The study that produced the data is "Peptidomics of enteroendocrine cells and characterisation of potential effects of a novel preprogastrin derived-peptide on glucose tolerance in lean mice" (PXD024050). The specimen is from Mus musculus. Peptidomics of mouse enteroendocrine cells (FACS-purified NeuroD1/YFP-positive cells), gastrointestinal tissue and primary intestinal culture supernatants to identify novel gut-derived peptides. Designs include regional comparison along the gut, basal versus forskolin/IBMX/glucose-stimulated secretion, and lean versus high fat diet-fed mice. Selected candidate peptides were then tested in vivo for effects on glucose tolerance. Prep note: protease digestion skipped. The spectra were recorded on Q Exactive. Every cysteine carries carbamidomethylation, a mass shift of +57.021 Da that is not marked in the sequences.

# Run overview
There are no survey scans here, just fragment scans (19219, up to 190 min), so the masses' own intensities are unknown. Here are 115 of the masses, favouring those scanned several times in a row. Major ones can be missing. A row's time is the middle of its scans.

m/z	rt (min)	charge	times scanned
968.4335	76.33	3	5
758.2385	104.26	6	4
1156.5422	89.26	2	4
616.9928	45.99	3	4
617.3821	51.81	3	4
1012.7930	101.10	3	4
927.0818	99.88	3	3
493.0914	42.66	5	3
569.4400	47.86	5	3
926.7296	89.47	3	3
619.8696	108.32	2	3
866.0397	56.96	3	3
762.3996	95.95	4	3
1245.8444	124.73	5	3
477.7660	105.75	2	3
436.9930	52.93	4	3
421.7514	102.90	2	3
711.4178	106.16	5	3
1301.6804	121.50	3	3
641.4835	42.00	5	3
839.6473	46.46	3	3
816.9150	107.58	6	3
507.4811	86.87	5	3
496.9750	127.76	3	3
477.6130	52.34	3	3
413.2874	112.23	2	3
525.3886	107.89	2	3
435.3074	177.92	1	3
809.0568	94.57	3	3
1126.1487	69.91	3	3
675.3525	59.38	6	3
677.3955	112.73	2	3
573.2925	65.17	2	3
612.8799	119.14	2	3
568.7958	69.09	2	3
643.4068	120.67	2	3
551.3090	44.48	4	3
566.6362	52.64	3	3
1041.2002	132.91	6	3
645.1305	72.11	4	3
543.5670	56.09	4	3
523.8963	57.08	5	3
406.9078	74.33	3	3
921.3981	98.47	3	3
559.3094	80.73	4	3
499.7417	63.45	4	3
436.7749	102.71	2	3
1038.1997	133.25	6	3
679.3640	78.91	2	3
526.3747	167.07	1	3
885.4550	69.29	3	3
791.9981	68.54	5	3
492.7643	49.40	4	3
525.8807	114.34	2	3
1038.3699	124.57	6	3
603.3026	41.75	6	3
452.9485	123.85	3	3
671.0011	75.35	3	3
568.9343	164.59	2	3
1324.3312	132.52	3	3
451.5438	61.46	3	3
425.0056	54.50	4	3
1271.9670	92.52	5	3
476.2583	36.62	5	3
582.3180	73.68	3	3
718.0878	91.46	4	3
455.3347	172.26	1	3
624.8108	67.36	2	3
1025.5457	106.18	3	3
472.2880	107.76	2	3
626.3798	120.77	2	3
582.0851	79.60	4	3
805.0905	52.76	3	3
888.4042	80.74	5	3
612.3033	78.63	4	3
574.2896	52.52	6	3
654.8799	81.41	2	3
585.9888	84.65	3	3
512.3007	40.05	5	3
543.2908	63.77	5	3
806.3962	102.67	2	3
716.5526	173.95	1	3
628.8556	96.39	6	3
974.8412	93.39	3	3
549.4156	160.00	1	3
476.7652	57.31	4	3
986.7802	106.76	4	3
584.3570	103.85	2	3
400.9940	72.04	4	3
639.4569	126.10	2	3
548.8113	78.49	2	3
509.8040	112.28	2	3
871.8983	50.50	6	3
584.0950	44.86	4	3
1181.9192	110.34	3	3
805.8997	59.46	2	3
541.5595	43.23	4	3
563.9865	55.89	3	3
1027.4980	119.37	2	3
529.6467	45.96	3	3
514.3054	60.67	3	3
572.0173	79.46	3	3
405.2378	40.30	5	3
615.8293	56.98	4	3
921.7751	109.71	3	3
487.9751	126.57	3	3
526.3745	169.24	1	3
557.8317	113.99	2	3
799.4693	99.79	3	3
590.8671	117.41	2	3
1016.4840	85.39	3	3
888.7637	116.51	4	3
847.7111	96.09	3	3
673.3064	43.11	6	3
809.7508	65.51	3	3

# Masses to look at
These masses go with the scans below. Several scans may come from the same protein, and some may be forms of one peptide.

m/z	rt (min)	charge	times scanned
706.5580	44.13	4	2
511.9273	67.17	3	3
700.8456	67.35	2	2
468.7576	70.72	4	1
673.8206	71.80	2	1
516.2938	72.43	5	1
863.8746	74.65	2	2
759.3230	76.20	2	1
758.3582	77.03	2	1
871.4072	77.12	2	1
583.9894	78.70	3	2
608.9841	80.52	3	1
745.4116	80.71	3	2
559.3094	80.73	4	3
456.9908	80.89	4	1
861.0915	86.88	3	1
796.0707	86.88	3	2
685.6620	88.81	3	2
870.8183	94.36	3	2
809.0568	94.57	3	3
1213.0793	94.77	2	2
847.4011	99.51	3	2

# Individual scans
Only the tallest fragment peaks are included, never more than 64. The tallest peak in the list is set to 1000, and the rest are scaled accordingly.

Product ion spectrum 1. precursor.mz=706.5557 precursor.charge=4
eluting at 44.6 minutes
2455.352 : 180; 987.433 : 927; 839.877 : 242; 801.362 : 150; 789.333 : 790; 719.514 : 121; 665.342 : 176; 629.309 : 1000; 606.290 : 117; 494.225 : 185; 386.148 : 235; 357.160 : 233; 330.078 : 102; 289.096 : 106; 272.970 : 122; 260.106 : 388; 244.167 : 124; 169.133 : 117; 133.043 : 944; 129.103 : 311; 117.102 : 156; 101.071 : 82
Interpretation: VCQKCEVCQKCPVCPTCPQCPK
How sure: possible, 60%
Competing matches: none of these - possible, 40%
Source protein: Defensin, alpha, 42 (Defa42, D3YX03), if the peptide is right
Assignments:
immonium Q 101.071
y1-18 129.103
immonium C(cam) 133.043
y2 244.167
b2 260.106
CQ internal 289.096
CPV internal 357.160
CPQ internal 386.148
y8^2 494.225
y5 629.309
y6 789.333
y8 987.433

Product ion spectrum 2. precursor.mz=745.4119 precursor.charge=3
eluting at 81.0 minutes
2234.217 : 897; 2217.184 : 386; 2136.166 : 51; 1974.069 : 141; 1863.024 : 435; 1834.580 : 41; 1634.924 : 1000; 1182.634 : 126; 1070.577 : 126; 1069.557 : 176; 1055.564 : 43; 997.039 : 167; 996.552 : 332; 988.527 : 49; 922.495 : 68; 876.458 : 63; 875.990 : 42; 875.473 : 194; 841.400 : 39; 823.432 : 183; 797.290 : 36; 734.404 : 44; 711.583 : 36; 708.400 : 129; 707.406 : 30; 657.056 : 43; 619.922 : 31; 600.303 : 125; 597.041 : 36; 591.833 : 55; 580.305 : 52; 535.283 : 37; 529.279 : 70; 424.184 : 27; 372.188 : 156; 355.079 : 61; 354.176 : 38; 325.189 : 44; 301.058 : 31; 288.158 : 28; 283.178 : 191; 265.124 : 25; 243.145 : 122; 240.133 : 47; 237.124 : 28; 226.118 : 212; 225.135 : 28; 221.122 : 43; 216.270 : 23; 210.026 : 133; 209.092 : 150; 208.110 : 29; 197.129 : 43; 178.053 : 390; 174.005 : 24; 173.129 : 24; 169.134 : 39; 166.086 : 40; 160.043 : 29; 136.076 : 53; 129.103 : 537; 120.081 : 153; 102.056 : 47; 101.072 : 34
Interpretation: NKELDPVQKLFVDKIREY
How sure: confident, 99%
Competing matches: none in contention
Source protein: ATP synthase peripheral stalk subunit F6, mitochondrial (Atp5pf, P97450)
Assignments:
immonium Q 101.072
immonium E 102.056
immonium F 120.081
immonium Y 136.076
PV-28 internal 169.134
PV internal 197.129
b2-18 225.135
b2-17 226.118
b2 243.145
PVQ internal 325.189
b3-18 354.176
b3 372.188
y8^2 535.283
y4 580.305
y9^2 591.833
b5 600.303
y5 708.400
y6 823.432
y14^2 875.473
b15-17^2 875.990
y7 922.495
y16^2 996.552
y8 1069.557
y9 1182.634
y13 1634.924
y15 1863.024
y16-18 1974.069
precursor 2234.217

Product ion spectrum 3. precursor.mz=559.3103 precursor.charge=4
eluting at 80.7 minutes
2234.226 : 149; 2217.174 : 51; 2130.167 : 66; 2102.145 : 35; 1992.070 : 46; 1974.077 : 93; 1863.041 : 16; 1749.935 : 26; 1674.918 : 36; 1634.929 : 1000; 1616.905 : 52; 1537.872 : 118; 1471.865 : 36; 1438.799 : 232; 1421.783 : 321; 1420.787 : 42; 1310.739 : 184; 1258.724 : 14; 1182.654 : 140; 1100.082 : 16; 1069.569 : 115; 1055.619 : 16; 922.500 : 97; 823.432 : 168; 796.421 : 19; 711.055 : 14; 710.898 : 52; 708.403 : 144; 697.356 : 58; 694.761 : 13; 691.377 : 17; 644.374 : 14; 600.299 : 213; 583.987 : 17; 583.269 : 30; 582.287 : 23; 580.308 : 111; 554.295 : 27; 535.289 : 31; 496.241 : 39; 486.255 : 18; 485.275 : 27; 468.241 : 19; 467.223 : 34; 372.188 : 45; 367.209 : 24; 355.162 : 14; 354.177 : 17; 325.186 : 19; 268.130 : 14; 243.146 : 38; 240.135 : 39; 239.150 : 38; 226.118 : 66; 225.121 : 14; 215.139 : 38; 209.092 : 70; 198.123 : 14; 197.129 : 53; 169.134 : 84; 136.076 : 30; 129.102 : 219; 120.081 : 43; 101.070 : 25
Same neutral mass as scan 2, at another charge and at about the same time. Shared peaks include that scan's y5, y6, y7, y8, y8^2, y9, y13 and y15.
Interpretation: NKELDPVQKLFVDKIREY
How sure: confident, 99%
Competing matches: none in contention
Source protein: ATP synthase peripheral stalk subunit F6, mitochondrial (Atp5pf, P97450)
Assignments:
immonium Q 101.070
immonium F 120.081
immonium Y 136.076
PV-28 internal 169.134
PV internal 197.129
b2-17 226.118
b2 243.146
PVQ internal 325.186
b3-18 354.177
b3-17 355.162
b3 372.188
y3 467.223
b4-17 468.241
b4 485.275
KELD internal 486.255
y8^2 535.289
y4 580.308
b5-18 582.287
b5-17 583.269
y14^3 583.987
b5 600.299
y5-17 691.377
b6 697.356
y5 708.403
y11-18^2 710.898
b7 796.421
y6 823.432
y7 922.500
y8 1069.569
y9 1182.654
y10 1310.739
y11-18 1420.787
y11-17 1421.783
y11 1438.799
y12 1537.872
y13-18 1616.905
y13 1634.929
y15 1863.041
y16-18 1974.077
y16 1992.070
y17-18 2102.145
precursor 2234.226

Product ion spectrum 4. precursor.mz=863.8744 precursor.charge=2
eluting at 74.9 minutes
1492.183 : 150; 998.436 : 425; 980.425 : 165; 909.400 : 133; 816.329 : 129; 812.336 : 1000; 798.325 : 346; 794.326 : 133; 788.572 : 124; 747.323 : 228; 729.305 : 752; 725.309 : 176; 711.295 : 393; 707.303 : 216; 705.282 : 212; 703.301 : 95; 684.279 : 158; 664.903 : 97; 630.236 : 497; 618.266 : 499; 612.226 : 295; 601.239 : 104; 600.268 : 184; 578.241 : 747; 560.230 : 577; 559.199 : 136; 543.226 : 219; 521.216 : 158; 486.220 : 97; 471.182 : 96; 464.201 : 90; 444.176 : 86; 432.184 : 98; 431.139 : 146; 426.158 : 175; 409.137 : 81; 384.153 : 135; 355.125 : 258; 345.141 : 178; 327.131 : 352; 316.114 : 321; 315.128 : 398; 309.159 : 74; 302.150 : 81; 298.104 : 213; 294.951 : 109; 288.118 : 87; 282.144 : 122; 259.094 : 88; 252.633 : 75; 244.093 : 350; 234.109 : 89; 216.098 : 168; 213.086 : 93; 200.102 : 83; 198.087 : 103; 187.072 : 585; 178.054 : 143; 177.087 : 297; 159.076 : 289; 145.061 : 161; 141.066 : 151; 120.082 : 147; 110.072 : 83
Interpretation: GEEDQAVSVSFGGTEGSA
How sure: confident, 99%
Competing matches: none in contention
Source protein: Defensin, alpha, 42 (Defa42, D3YX03)
Assignments:
immonium F 120.082
GS internal 145.061
a2 159.076
y2 177.087
b2 187.072
QA internal 200.102
y3-18 216.098
y3 234.109
DQ internal 244.093
EE internal 259.094
a3 288.118
b3-18 298.104
DQA internal 315.128
b3 316.114
y4-18 345.141
b4 431.139
EDQA internal 444.176
y5 464.201
y6 521.216
b5 559.199
y7-18 560.230
y7 578.241
b6-18 612.226
b6 630.236
y8-18 707.303
b7-18 711.295
y8 725.309
b7 729.305
y9-18 794.326
b8-18 798.325
y9 812.336
b8 816.329
y11-18 980.425
y11 998.436

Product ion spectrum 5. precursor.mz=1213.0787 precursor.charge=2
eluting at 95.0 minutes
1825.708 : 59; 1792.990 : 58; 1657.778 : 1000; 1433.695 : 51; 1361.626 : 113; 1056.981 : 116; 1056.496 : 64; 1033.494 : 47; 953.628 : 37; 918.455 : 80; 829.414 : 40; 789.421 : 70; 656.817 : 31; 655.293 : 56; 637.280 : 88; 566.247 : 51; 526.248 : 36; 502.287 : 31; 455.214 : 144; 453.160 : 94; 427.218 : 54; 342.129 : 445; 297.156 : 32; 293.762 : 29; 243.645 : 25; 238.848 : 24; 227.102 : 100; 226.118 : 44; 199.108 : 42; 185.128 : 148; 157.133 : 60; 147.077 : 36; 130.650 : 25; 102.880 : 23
Interpretation: ALEPEDLPQAAEQDEMRLELQ
How sure: confident, 98%
Competing matches: none in contention
Source protein: Somatostatin (Sst, P60041)
Assignments:
y1 147.077
a2 157.133
b2 185.128
EP-28 internal 199.108
PQ internal 226.118
EP internal 227.102
PQA internal 297.156
PED internal 342.129
PEDL internal 455.214
y4 502.287
b6-18 637.280
b6 655.293
y6 789.421
y7 918.455
y8 1033.494
y18^2 1056.496
y11 1361.626
y14 1657.778

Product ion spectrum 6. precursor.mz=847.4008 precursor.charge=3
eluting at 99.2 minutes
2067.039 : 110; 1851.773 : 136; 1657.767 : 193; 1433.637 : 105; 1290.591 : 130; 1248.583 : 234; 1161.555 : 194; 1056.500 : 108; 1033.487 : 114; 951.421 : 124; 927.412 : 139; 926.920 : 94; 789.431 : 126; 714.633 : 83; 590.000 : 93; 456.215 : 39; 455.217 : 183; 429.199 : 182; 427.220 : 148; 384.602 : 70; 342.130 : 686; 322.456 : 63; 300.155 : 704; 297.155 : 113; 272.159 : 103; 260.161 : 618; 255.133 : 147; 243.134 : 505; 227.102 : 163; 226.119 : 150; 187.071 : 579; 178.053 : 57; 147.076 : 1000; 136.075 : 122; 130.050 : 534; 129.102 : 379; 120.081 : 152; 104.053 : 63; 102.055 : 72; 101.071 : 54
Relative to scan 5, the neutral mass is about 115.04 Da heavier. Shared peaks include scan 5's y1, y6, y8, y14 and y18^2.
Interpretation: DALEPEDLPQAAEQDEMRLELQ
How sure: probable, 90%
Competing matches: none in contention
Source protein: Somatostatin (Sst, P60041)
Assignments:
immonium Q 101.071
immonium E 102.055
immonium M 104.053
y1-17 130.050
y1 147.076
b2 187.071
PQ internal 226.119
EP internal 227.102
y2-17 243.134
y2 260.161
a3 272.159
PQA internal 297.155
b3 300.155
PED internal 342.130
b4 429.199
y6 789.431
y8 1033.487
y18^2 1056.500
y9 1161.555
y10 1290.591
y14 1657.767

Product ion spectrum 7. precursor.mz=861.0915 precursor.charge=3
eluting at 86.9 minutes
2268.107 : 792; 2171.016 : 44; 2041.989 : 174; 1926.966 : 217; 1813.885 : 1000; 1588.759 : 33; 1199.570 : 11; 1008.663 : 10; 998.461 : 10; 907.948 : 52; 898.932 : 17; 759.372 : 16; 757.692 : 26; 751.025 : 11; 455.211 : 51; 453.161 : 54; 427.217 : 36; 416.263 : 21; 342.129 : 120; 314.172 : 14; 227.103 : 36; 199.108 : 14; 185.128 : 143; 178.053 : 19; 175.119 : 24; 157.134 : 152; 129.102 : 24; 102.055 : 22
Interpretation: ALEPEDLPQAAEQDEMRLELQR
How sure: probable, 90%
Competing matches: none in contention
Source protein: Somatostatin (Sst, P60041)
Assignments:
immonium E 102.055
a2 157.134
y1 175.119
b2 185.128
EP-28 internal 199.108
EP internal 227.103
b3 314.172
PED internal 342.129
y3 416.263
PEDL internal 455.211
y12^2 759.372
y15-17^2 898.932
y13 1588.759
y15 1813.885
y16 1926.966
y17 2041.989
y18 2171.016
y19 2268.107

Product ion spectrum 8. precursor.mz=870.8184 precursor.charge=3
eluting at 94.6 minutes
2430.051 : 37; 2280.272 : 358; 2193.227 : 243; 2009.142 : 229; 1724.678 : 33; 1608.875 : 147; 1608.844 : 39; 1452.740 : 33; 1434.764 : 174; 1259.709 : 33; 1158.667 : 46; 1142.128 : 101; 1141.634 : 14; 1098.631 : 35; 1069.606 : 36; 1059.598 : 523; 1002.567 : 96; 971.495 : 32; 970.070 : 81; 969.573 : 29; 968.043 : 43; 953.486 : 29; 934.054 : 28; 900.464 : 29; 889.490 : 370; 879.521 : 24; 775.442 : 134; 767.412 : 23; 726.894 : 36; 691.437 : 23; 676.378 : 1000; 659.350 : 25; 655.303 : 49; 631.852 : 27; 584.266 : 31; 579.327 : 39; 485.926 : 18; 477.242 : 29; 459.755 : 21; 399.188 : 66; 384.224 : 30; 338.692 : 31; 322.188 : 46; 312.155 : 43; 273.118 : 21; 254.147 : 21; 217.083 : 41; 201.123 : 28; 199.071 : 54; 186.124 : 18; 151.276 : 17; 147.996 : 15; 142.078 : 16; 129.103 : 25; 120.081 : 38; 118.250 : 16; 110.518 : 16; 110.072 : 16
Interpretation: no peptide assigned

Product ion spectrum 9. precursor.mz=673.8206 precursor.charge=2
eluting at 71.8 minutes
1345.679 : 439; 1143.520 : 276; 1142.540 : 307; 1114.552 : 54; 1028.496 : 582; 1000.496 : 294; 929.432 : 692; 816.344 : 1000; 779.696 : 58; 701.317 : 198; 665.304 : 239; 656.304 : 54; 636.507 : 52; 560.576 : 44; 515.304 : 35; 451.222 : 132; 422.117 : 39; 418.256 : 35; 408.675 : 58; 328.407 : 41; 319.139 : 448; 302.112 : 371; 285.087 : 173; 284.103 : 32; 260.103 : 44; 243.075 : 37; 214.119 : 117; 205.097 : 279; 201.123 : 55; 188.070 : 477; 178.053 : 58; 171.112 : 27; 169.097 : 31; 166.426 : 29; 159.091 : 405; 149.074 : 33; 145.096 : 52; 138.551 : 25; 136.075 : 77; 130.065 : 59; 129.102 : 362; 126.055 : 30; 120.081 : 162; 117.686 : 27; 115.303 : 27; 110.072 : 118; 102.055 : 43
Interpretation: TAGREADDIVNW
How sure: probable, 90%
Competing matches: none in contention
Source protein: Protein disulfide-isomerase (P4hb, P09103)
Assignments:
immonium E 102.055
a2 145.096
immonium W 159.091
y1 205.097
VN internal 214.119
y2-17 302.112
y2 319.139
b8^2 408.675
precursor-17^2 665.304
b7 701.317
b8 816.344
b9 929.432
a10 1000.496
b10 1028.496
b11 1142.540

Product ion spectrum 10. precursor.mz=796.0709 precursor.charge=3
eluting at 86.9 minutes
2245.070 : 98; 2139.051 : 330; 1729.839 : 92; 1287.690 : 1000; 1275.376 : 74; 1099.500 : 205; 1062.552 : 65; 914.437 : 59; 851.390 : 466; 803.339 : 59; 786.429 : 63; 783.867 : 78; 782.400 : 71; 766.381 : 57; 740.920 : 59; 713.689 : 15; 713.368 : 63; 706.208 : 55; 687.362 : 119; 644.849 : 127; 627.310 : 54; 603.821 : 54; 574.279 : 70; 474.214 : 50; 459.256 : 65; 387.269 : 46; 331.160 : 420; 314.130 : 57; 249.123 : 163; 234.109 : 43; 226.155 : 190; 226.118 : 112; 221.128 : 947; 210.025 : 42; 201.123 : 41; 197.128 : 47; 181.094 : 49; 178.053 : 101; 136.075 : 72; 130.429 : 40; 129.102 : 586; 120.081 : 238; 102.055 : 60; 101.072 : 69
Interpretation: TFPTFKFDDPKFEVIDKPQS
How sure: probable, 90%
Competing matches: none in contention
Source protein: ATP synthase peripheral stalk subunit F6, mitochondrial (Atp5pf, P97450)
Assignments:
immonium Q 101.072
immonium E 102.055
immonium F 120.081
a2 221.128
PQ internal 226.118
PK internal 226.155
y2 234.109
b2 249.123
y3-17 314.130
y3 331.160
y4 459.256
y5 574.279
y6 687.362
y18^3 713.368
y7 786.429
y9 1062.552
b9 1099.500
y11 1287.690

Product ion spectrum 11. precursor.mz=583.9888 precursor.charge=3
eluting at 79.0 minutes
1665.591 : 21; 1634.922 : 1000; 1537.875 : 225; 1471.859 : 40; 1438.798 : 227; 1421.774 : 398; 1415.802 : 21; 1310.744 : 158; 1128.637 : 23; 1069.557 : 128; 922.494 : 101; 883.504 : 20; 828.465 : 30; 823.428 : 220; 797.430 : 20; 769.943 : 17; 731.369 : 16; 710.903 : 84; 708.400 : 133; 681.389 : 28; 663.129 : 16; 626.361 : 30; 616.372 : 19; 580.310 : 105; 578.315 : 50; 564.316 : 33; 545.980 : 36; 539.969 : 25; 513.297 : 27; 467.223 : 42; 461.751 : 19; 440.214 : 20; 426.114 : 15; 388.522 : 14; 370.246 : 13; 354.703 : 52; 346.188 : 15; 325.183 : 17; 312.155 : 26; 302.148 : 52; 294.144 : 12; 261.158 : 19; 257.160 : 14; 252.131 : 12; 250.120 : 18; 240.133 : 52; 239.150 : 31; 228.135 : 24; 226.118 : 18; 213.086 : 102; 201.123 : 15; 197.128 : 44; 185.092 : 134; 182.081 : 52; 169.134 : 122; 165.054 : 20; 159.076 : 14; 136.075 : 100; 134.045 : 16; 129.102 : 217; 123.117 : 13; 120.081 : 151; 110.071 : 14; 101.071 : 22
Against scan 3, this peptide measures about 484.27 Da lighter. Shared peaks include that scan's y5, y6, y7, y8, y10, y11, y12 and y13. Moved by the same mass: scan 3's b6 to 213.086 (b2 here), b7 to 312.155 (b3 here).
Interpretation: DPVQKLFVDKIREY
How sure: confident, 99%
Competing matches: none in contention
Source protein: ATP synthase peripheral stalk subunit F6, mitochondrial (Atp5pf, P97450)
Assignments:
immonium Q 101.071
immonium F 120.081
immonium Y 136.075
PV-28 internal 169.134
y1 182.081
a2 185.092
PV internal 197.128
b2 213.086
VQ internal 228.135
QK internal 257.160
LF internal 261.158
b3-18 294.144
b3 312.155
PVQ internal 325.183
y5-17^2 346.188
y5^2 354.703
QKL internal 370.246
b4 440.214
y7^2 461.751
y3 467.223
y12^3 513.297
precursor-17^3 578.315
y4 580.310
b6 681.389
y5 708.400
y11-18^2 710.903
y6 823.428
b7 828.465
y7 922.494
y8 1069.557
y10 1310.744
y11-17 1421.774
y11 1438.798
y12 1537.875
y13 1634.922

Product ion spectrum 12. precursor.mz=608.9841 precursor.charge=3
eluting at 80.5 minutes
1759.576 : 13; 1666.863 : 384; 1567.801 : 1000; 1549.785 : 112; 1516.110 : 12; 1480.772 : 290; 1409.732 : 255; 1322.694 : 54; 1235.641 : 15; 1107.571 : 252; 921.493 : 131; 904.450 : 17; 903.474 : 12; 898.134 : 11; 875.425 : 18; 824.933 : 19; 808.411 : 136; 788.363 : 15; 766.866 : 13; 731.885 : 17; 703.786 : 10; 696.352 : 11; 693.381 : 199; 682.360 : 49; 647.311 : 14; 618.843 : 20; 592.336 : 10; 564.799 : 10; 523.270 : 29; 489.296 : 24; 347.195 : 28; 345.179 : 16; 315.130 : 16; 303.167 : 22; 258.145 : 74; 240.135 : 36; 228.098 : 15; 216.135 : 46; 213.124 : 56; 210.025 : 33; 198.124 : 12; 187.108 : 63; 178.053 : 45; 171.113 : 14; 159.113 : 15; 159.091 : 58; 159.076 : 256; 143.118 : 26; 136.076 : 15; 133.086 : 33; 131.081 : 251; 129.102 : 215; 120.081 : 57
Interpretation: SAVSASSKWLDGFRKW
How sure: confident, 99%
Competing matches: none in contention
Source protein: Cytochrome b-c1 complex subunit 7 (Uqcrb, Q9D855)
Assignments:
immonium F 120.081
a2 131.081
AV-28 internal 143.118
b2 159.076
immonium W 159.091
VS-28 internal 159.113
AV internal 171.113
VS internal 187.108
SK-18 internal 198.124
SK internal 216.135
b3-18 240.135
b3 258.145
SSK internal 303.167
b4 345.179
y5^2 347.195
y3 489.296
y13^3 523.270
y5 693.381
y12-18^2 731.885
y6 808.411
y14-18^2 824.933
b9 904.450
y7 921.493
y8 1107.571
y10 1322.694
y11 1409.732
y12 1480.772
y13-18 1549.785
y13 1567.801
y14 1666.863

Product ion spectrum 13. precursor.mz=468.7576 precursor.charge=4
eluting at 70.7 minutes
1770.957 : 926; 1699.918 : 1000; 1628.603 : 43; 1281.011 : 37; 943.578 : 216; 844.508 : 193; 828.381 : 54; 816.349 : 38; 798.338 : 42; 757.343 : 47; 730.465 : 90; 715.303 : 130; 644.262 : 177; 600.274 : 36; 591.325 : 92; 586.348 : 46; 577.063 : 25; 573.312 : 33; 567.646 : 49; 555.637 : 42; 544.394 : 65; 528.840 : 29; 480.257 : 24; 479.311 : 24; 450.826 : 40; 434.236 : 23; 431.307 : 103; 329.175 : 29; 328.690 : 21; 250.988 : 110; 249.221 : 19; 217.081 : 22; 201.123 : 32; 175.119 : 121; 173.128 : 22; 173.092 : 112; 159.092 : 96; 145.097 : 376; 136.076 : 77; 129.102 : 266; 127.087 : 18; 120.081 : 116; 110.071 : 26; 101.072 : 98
Against scan 9, this peptide measures about 525.37 Da heavier. Recurring here: scan 9's b8. Moved by the same mass: that scan's y1 to 730.465 (y5 here), y2 to 844.508 (y6 here).
Interpretation: TAGREADDIVNWLKKR
How sure: confident, 99%
Competing matches: none in contention
Source protein: Protein disulfide-isomerase (P4hb, P09103)
Assignments:
a2 145.097
immonium W 159.092
b2 173.092
y1 175.119
y3 431.307
y8^2 528.840
y4 544.394
y9^2 586.348
y5 730.465
b8-18 798.338
b8 816.349
y6 844.508
y7 943.578
y14 1699.918
y15 1770.957

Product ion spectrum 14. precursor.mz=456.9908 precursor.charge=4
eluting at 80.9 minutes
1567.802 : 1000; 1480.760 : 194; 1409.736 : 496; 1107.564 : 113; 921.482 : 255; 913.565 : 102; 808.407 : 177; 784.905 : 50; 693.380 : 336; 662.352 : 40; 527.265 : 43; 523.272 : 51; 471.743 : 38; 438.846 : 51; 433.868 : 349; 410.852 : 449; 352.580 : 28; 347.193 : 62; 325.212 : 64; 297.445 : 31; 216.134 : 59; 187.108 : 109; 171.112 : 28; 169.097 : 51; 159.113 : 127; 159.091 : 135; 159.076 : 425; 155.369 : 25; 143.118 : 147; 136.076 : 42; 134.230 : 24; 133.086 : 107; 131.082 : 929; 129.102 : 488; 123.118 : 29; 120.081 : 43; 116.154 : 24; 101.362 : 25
Same neutral mass as scan 12, at another charge and at about the same time. Recurring here: that scan's y5^2, y6, y7, y8, y11, y12, y13 and y13^3.
Interpretation: SAVSASSKWLDGFRKW
How sure: confident, 99%
Competing matches: none in contention
Source protein: Cytochrome b-c1 complex subunit 7 (Uqcrb, Q9D855)
Assignments:
immonium F 120.081
a2 131.082
AV-28 internal 143.118
b2 159.076
immonium W 159.091
VS-28 internal 159.113
VS-18 internal 169.097
AV internal 171.112
VS internal 187.108
SK internal 216.134
y5^2 347.193
y13^3 523.272
y5 693.380
y6 808.407
y7 921.482
y8 1107.564
y11 1409.736
y12 1480.760
y13 1567.802

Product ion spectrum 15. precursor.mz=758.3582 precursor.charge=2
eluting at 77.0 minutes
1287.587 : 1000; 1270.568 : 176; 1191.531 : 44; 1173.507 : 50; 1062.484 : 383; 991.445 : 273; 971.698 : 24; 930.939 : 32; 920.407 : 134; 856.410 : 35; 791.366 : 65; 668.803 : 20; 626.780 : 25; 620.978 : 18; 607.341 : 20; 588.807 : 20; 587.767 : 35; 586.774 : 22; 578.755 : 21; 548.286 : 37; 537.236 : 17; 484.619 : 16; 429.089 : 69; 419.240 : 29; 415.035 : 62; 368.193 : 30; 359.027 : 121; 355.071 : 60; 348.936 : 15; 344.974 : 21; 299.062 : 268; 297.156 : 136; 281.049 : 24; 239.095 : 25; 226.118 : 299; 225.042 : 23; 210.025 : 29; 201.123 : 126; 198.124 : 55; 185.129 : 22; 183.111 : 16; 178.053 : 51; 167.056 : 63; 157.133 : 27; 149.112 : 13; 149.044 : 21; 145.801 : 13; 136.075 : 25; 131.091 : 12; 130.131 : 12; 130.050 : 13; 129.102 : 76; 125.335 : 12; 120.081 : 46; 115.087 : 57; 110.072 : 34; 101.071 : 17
Interpretation: DLPQAAEQDEMRL
How sure: confident, 99%
Competing matches: none in contention
Source protein: Somatostatin (Sst, P60041)
Assignments:
immonium Q 101.071
PQ-28 internal 198.124
a2 201.123
PQ internal 226.118
PQA internal 297.156
PQAA internal 368.193
y3 419.240
y4 548.286
y10-18^2 586.774
y6 791.366
y7 920.407
y8 991.445
y9 1062.484
y10-17 1173.507
y11-17 1270.568
y11 1287.587

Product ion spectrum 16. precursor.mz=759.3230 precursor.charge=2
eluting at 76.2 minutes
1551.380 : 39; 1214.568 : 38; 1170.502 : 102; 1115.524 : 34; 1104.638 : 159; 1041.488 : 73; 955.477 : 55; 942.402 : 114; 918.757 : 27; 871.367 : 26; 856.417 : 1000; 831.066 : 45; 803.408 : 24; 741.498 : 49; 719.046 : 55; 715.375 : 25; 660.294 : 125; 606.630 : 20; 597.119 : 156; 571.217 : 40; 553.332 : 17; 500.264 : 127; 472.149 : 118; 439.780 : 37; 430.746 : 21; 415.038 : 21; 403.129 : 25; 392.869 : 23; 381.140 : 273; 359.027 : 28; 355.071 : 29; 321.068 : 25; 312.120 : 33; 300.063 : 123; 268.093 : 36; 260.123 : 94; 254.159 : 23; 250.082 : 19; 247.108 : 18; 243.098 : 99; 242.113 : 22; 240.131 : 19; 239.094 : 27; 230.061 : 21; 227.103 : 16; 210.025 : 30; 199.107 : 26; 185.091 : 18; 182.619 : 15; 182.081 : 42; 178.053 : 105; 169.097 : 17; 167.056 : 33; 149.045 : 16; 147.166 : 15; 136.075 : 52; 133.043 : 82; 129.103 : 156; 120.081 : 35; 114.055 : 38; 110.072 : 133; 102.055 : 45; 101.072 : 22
Interpretation: (ac)-AECCVPVCPRPM
How sure: confident, 99%
Competing matches: none in contention
Source protein: Non-selective voltage-gated ion channel VDAC2 (Vdac2, Q60930)
Assignments:
immonium E 102.055
b1 114.055
immonium C(cam) 133.043
b2 243.098
y2 247.108
b3 403.129
y4 500.264
y5 660.294
y7 856.417
y8 955.477
y9 1115.524

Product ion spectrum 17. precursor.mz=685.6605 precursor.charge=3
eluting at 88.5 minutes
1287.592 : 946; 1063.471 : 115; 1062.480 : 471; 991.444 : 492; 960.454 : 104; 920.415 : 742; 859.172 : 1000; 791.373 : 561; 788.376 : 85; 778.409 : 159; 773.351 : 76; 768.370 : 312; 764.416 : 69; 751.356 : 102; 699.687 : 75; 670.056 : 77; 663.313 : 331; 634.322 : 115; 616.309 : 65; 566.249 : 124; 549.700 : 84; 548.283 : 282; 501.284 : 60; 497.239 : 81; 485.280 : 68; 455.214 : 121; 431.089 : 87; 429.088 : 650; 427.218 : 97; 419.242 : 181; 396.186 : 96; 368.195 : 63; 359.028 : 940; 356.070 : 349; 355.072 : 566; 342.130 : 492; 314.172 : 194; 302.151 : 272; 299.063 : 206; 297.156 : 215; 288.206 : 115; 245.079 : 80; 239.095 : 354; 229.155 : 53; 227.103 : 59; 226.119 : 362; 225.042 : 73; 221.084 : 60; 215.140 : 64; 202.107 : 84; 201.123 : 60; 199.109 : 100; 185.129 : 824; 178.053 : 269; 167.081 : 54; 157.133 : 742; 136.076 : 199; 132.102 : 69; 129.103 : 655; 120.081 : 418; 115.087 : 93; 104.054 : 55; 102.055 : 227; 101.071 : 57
Compared with scan 5, the neutral mass is about 370.18 Da lighter. Shared peaks include scan 5's b2. Shifted by that mass: scan 5's y4 to 132.102 (y1 here), y6 to 419.242 (y3 here), y7 to 548.283 (y4 here), y8 to 663.313 (y5 here), y11 to 991.444 (y8 here).
Interpretation: ALEPEDLPQAAEQDEMRL
How sure: confident, 99%
Competing matches: none in contention
Source protein: Somatostatin (Sst, P60041)
Assignments:
immonium Q 101.071
immonium E 102.055
immonium M 104.054
y1 132.102
a2 157.133
b2 185.129
y2 288.206
PQA internal 297.156
b3 314.172
PED internal 342.130
PQAA internal 368.195
y6^2 396.186
y3 419.242
PEDL internal 455.214
y4 548.283
y5 663.313
b7 768.370
y6-18 773.351
y6 791.373
y7 920.415
y8 991.444
y9 1062.480
y11 1287.592

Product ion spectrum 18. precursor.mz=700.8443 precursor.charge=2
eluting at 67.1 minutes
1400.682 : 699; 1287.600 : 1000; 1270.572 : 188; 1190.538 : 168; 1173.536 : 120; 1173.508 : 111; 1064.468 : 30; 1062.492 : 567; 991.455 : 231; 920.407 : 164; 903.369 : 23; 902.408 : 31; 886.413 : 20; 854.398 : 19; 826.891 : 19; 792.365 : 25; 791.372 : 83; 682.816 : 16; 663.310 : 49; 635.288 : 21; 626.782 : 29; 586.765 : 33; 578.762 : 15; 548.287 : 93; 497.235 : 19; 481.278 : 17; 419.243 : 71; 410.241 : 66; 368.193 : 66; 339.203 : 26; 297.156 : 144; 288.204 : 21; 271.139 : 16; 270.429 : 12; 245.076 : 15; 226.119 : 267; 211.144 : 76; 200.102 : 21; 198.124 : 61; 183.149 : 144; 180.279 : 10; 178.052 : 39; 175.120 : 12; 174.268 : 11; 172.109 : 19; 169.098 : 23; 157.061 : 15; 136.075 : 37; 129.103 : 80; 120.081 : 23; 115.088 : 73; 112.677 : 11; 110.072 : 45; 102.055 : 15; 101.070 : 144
Compared with scan 15, this peptide measures about 115.03 Da lighter. Recurring here: scan 15's y3, y4, y6, y7, y8, y9 and y11.
Interpretation: LPQAAEQDEMRL
How sure: confident, 99%
Competing matches: none in contention
Source protein: Somatostatin (Sst, P60041)
Assignments:
immonium Q 101.070
immonium E 102.055
QA-28 internal 172.109
a2 183.149
PQ-28 internal 198.124
QA internal 200.102
b2 211.144
PQ internal 226.119
DE internal 245.076
QAA internal 271.139
y2 288.204
PQA internal 297.156
b3 339.203
PQAA internal 368.193
b4 410.241
y3 419.243
b5 481.278
PQAAE internal 497.235
y4 548.287
b11-17^2 626.782
y5 663.310
y6 791.372
y7-18 902.408
y7 920.407
y8 991.455
y9 1062.492
y10 1190.538
y11-17 1270.572
y11 1287.600
precursor 1400.682

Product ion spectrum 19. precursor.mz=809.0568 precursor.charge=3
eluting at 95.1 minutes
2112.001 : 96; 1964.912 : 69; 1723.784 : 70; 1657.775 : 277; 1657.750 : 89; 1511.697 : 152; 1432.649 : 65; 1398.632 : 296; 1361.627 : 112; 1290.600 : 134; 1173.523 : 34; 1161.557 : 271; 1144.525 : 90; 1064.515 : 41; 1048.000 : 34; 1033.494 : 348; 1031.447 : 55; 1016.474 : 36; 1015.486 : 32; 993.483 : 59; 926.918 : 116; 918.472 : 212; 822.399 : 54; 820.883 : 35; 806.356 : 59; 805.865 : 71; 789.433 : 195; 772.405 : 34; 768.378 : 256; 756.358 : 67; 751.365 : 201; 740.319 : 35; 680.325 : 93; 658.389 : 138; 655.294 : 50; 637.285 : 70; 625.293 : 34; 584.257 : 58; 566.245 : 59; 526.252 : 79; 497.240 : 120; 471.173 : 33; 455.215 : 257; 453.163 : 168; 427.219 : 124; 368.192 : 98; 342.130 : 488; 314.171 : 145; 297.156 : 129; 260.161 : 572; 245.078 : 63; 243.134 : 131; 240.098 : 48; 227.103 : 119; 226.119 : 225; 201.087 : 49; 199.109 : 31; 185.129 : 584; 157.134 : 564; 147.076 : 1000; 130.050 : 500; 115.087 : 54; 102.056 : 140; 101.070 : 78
Same neutral mass as scan 5, in a different charge state and at about the same time. The peaks in common include that scan's b2, b6, y1, y6, y7, y8, y11 and y14.
Interpretation: ALEPEDLPQAAEQDEMRLELQ
How sure: confident, 98%
Competing matches: none in contention
Source protein: Somatostatin (Sst, P60041)
Assignments:
immonium Q 101.070
immonium E 102.056
y1-17 130.050
y1 147.076
a2 157.134
b2 185.129
EP-28 internal 199.109
AE internal 201.087
PQ internal 226.119
EP internal 227.103
y2-17 243.134
ED internal 245.078
y2 260.161
PQA internal 297.156
b3 314.171
PED internal 342.130
PQAA internal 368.192
PEDL internal 455.215
EPED internal 471.173
PQAAE internal 497.240
PQAAEQ internal 625.293
b6-18 637.285
b6 655.294
y5 658.389
PEDLPQ internal 680.325
b7 768.378
y6-17 772.405
y6 789.433
y14-17^2 820.883
y7 918.472
b9 993.483
y8-18 1015.486
y8-17 1016.474
y8 1033.494
y9-17 1144.525
y9 1161.557
y10 1290.600
y11 1361.627
y14 1657.775
y18 2112.001

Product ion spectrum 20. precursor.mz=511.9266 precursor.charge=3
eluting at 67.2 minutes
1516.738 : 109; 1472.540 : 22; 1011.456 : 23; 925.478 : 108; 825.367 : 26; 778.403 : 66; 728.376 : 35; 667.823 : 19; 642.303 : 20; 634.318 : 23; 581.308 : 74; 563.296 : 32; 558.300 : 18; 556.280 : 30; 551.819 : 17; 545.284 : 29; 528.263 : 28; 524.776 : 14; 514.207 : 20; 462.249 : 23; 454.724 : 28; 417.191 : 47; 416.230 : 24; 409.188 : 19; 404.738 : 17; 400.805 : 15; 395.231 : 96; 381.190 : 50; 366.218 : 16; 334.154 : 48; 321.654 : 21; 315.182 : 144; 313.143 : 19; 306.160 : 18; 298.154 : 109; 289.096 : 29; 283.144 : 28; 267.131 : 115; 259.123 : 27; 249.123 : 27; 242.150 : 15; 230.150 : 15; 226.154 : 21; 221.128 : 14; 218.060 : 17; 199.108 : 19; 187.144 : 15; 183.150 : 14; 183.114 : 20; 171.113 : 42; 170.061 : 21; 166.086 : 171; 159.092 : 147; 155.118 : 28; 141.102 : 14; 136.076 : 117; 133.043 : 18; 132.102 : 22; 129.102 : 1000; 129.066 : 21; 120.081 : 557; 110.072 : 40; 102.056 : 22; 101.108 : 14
Interpretation: KAGCKNFFWKTF
How sure: confident, 99%
Competing matches: none in contention
Source protein: Somatostatin (Sst, P60041)
Assignments:
a1 101.108
immonium F 120.081
immonium C(cam) 133.043
immonium W 159.092
y1 166.086
b2-17 183.114
y2-18 249.123
y2 267.131
AGC internal 289.096
b6-17^2 321.654
y3 395.231
NFF internal 409.188
WKT internal 416.230
b4 417.191
FWK internal 462.249
b5-17 528.263
b5 545.284
y4-18 563.296
y4 581.308
b10^2 634.318
b6-17 642.303
y10^2 667.823
y5 728.376

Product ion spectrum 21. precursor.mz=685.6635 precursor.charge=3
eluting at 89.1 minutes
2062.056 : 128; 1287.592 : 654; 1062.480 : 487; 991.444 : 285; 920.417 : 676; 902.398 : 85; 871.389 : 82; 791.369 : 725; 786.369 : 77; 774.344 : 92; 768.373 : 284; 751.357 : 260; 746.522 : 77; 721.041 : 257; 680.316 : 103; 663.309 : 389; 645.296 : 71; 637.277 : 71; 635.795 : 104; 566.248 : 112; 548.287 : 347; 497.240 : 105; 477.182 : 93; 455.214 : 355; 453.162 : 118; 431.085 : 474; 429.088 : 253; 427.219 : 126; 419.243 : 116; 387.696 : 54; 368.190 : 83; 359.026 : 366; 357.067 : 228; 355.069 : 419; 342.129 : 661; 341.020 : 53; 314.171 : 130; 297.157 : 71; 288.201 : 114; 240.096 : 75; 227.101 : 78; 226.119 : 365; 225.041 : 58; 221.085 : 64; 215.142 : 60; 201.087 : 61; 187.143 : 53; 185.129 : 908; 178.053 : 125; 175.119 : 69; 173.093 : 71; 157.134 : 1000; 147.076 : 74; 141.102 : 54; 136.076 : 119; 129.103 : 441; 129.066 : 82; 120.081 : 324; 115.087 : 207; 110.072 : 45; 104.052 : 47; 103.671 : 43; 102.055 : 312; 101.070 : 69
The same precursor as scan 17. Shared peaks include that scan's y3, y4, y5, y6, y7, y8, y9 and y11.
Interpretation: ALEPEDLPQAAEQDEMRL
How sure: confident, 99%
Competing matches: none in contention
Source protein: Somatostatin (Sst, P60041)
Assignments:
immonium Q 101.070
immonium E 102.055
immonium M 104.052
a2 157.134
AE-28 internal 173.093
b2 185.129
AE internal 201.087
PQ internal 226.119
EP internal 227.101
y2 288.201
b3 314.171
PED internal 342.129
PQAA internal 368.190
y3 419.243
PEDL internal 455.214
y4 548.287
y11-17^2 635.795
b6-18 637.277
y5-18 645.296
y5 663.309
b7 768.373
y6-17 774.344
y6 791.369
y7-18 902.398
y7 920.417
y8 991.444
y9 1062.480
y11 1287.592

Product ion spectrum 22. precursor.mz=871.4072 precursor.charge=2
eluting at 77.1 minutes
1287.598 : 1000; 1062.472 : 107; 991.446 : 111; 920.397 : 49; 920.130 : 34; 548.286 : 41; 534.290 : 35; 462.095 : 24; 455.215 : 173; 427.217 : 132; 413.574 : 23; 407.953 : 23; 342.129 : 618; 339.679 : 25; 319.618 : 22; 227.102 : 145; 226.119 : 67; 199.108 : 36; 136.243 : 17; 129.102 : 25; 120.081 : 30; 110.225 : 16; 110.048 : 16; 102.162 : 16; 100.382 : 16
Relative to scan 15, this peptide measures about 226.10 Da heavier. Recurring here: that scan's y4, y7, y8, y9 and y11.
Interpretation: PEDLPQAAEQDEMRL
How sure: confident, 99%
Competing matches: none in contention
Source protein: Somatostatin (Sst, P60041)
Assignments:
a2 199.108
PQ internal 226.119
b2 227.102
b3 342.129
a4 427.217
b4 455.215
y4 548.286
y7 920.397
y8 991.446
y9 1062.472
y11 1287.598

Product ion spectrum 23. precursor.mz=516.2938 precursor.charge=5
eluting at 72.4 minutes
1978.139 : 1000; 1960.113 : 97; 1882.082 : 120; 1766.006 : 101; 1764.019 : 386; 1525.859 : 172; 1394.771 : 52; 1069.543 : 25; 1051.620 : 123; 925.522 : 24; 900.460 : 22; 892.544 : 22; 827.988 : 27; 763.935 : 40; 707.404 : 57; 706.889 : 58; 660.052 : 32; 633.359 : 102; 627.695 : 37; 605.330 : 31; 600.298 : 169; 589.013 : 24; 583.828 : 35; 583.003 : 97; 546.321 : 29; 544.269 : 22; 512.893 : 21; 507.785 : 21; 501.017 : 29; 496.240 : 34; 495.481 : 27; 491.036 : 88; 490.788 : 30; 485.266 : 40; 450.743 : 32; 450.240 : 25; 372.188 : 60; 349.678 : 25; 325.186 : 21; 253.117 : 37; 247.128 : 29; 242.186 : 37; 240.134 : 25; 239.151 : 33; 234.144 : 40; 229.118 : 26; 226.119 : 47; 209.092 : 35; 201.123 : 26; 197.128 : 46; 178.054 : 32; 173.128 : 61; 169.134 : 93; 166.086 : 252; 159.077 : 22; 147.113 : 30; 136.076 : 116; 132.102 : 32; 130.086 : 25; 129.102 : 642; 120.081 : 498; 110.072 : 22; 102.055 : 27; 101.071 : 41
Against scan 2, the neutral mass is about 343.22 Da heavier. The peaks in common include that scan's b3 and b5. Shifted by that mass, divided by the ion's charge: that scan's y5 to 1051.620 (y8 here), y8^2 to 706.889 (y11^2 here), y9 to 1525.859 (y12 here), y13 to 1978.139 (y16 here).
Interpretation: NKELDPVQKLFVDKIREYKSK
How sure: confident, 99%
Competing matches: none in contention
Source protein: ATP synthase peripheral stalk subunit F6, mitochondrial (Atp5pf, P97450)
Assignments:
immonium Q 101.071
immonium E 102.055
immonium F 120.081
y1-18 129.102
y1-17 130.086
immonium Y 136.076
y1 147.113
PV-28 internal 169.134
PV internal 197.128
LD-28 internal 201.123
b2-17 226.119
LD internal 229.118
y2 234.144
KL internal 242.186
PVQ internal 325.186
b3 372.188
b4 485.266
precursor-17^5 512.893
y9^2 583.828
b5 600.298
y15^3 627.695
y10^2 633.359
y16^3 660.052
y11^2 706.889
y8 1051.620
b12-17 1394.771
y12 1525.859
y14-18 1764.019
y16-18 1960.113
y16 1978.139

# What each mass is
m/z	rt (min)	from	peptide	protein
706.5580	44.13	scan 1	VCQKCEVCQKCPVCPTCPQCPK (uncertain)	Defa42, if the peptide is right
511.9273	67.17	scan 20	KAGCKNFFWKTF	Sst
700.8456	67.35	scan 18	LPQAAEQDEMRL	Sst
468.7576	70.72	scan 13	TAGREADDIVNWLKKR	P4hb
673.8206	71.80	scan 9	TAGREADDIVNW	P4hb
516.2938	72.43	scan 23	NKELDPVQKLFVDKIREYKSK	Atp5pf
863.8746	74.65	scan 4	GEEDQAVSVSFGGTEGSA	Defa42
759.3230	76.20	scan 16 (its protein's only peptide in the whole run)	(ac)-AECCVPVCPRPM	Vdac2 (rests on one peptide)
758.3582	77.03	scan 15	DLPQAAEQDEMRL	Sst
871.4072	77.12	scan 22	PEDLPQAAEQDEMRL	Sst
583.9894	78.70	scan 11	DPVQKLFVDKIREY	Atp5pf
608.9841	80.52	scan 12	SAVSASSKWLDGFRKW	Uqcrb
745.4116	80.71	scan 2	NKELDPVQKLFVDKIREY	Atp5pf
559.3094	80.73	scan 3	NKELDPVQKLFVDKIREY	Atp5pf
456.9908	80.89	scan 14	SAVSASSKWLDGFRKW	Uqcrb
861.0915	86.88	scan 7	ALEPEDLPQAAEQDEMRLELQR	Sst
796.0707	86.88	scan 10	TFPTFKFDDPKFEVIDKPQS	Atp5pf
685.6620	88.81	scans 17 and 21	ALEPEDLPQAAEQDEMRL	Sst
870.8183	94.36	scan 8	unassigned	-
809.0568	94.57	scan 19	ALEPEDLPQAAEQDEMRLELQ	Sst
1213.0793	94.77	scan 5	ALEPEDLPQAAEQDEMRLELQ	Sst
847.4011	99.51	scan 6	DALEPEDLPQAAEQDEMRLELQ	Sst

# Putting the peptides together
- Scans 2, 3, 10, 11 and 23: 4 peptides of ATP synthase peripheral stalk subunit F6, mitochondrial (Atp5pf, P97450). These scans cover residues 33-53 and 89-108 of its 108 residues.
- Scans 5, 6, 7, 15, 17, 18, 19, 20, 21 and 22: 8 peptides of Somatostatin (Sst, P60041). These scans cover residues 66-88 and 102-113 of its 116 residues.
- Scans 9 and 13: 2 peptides of Protein disulfide-isomerase (P4hb, P09103). These scans cover residues 119-134 of its 509 residues.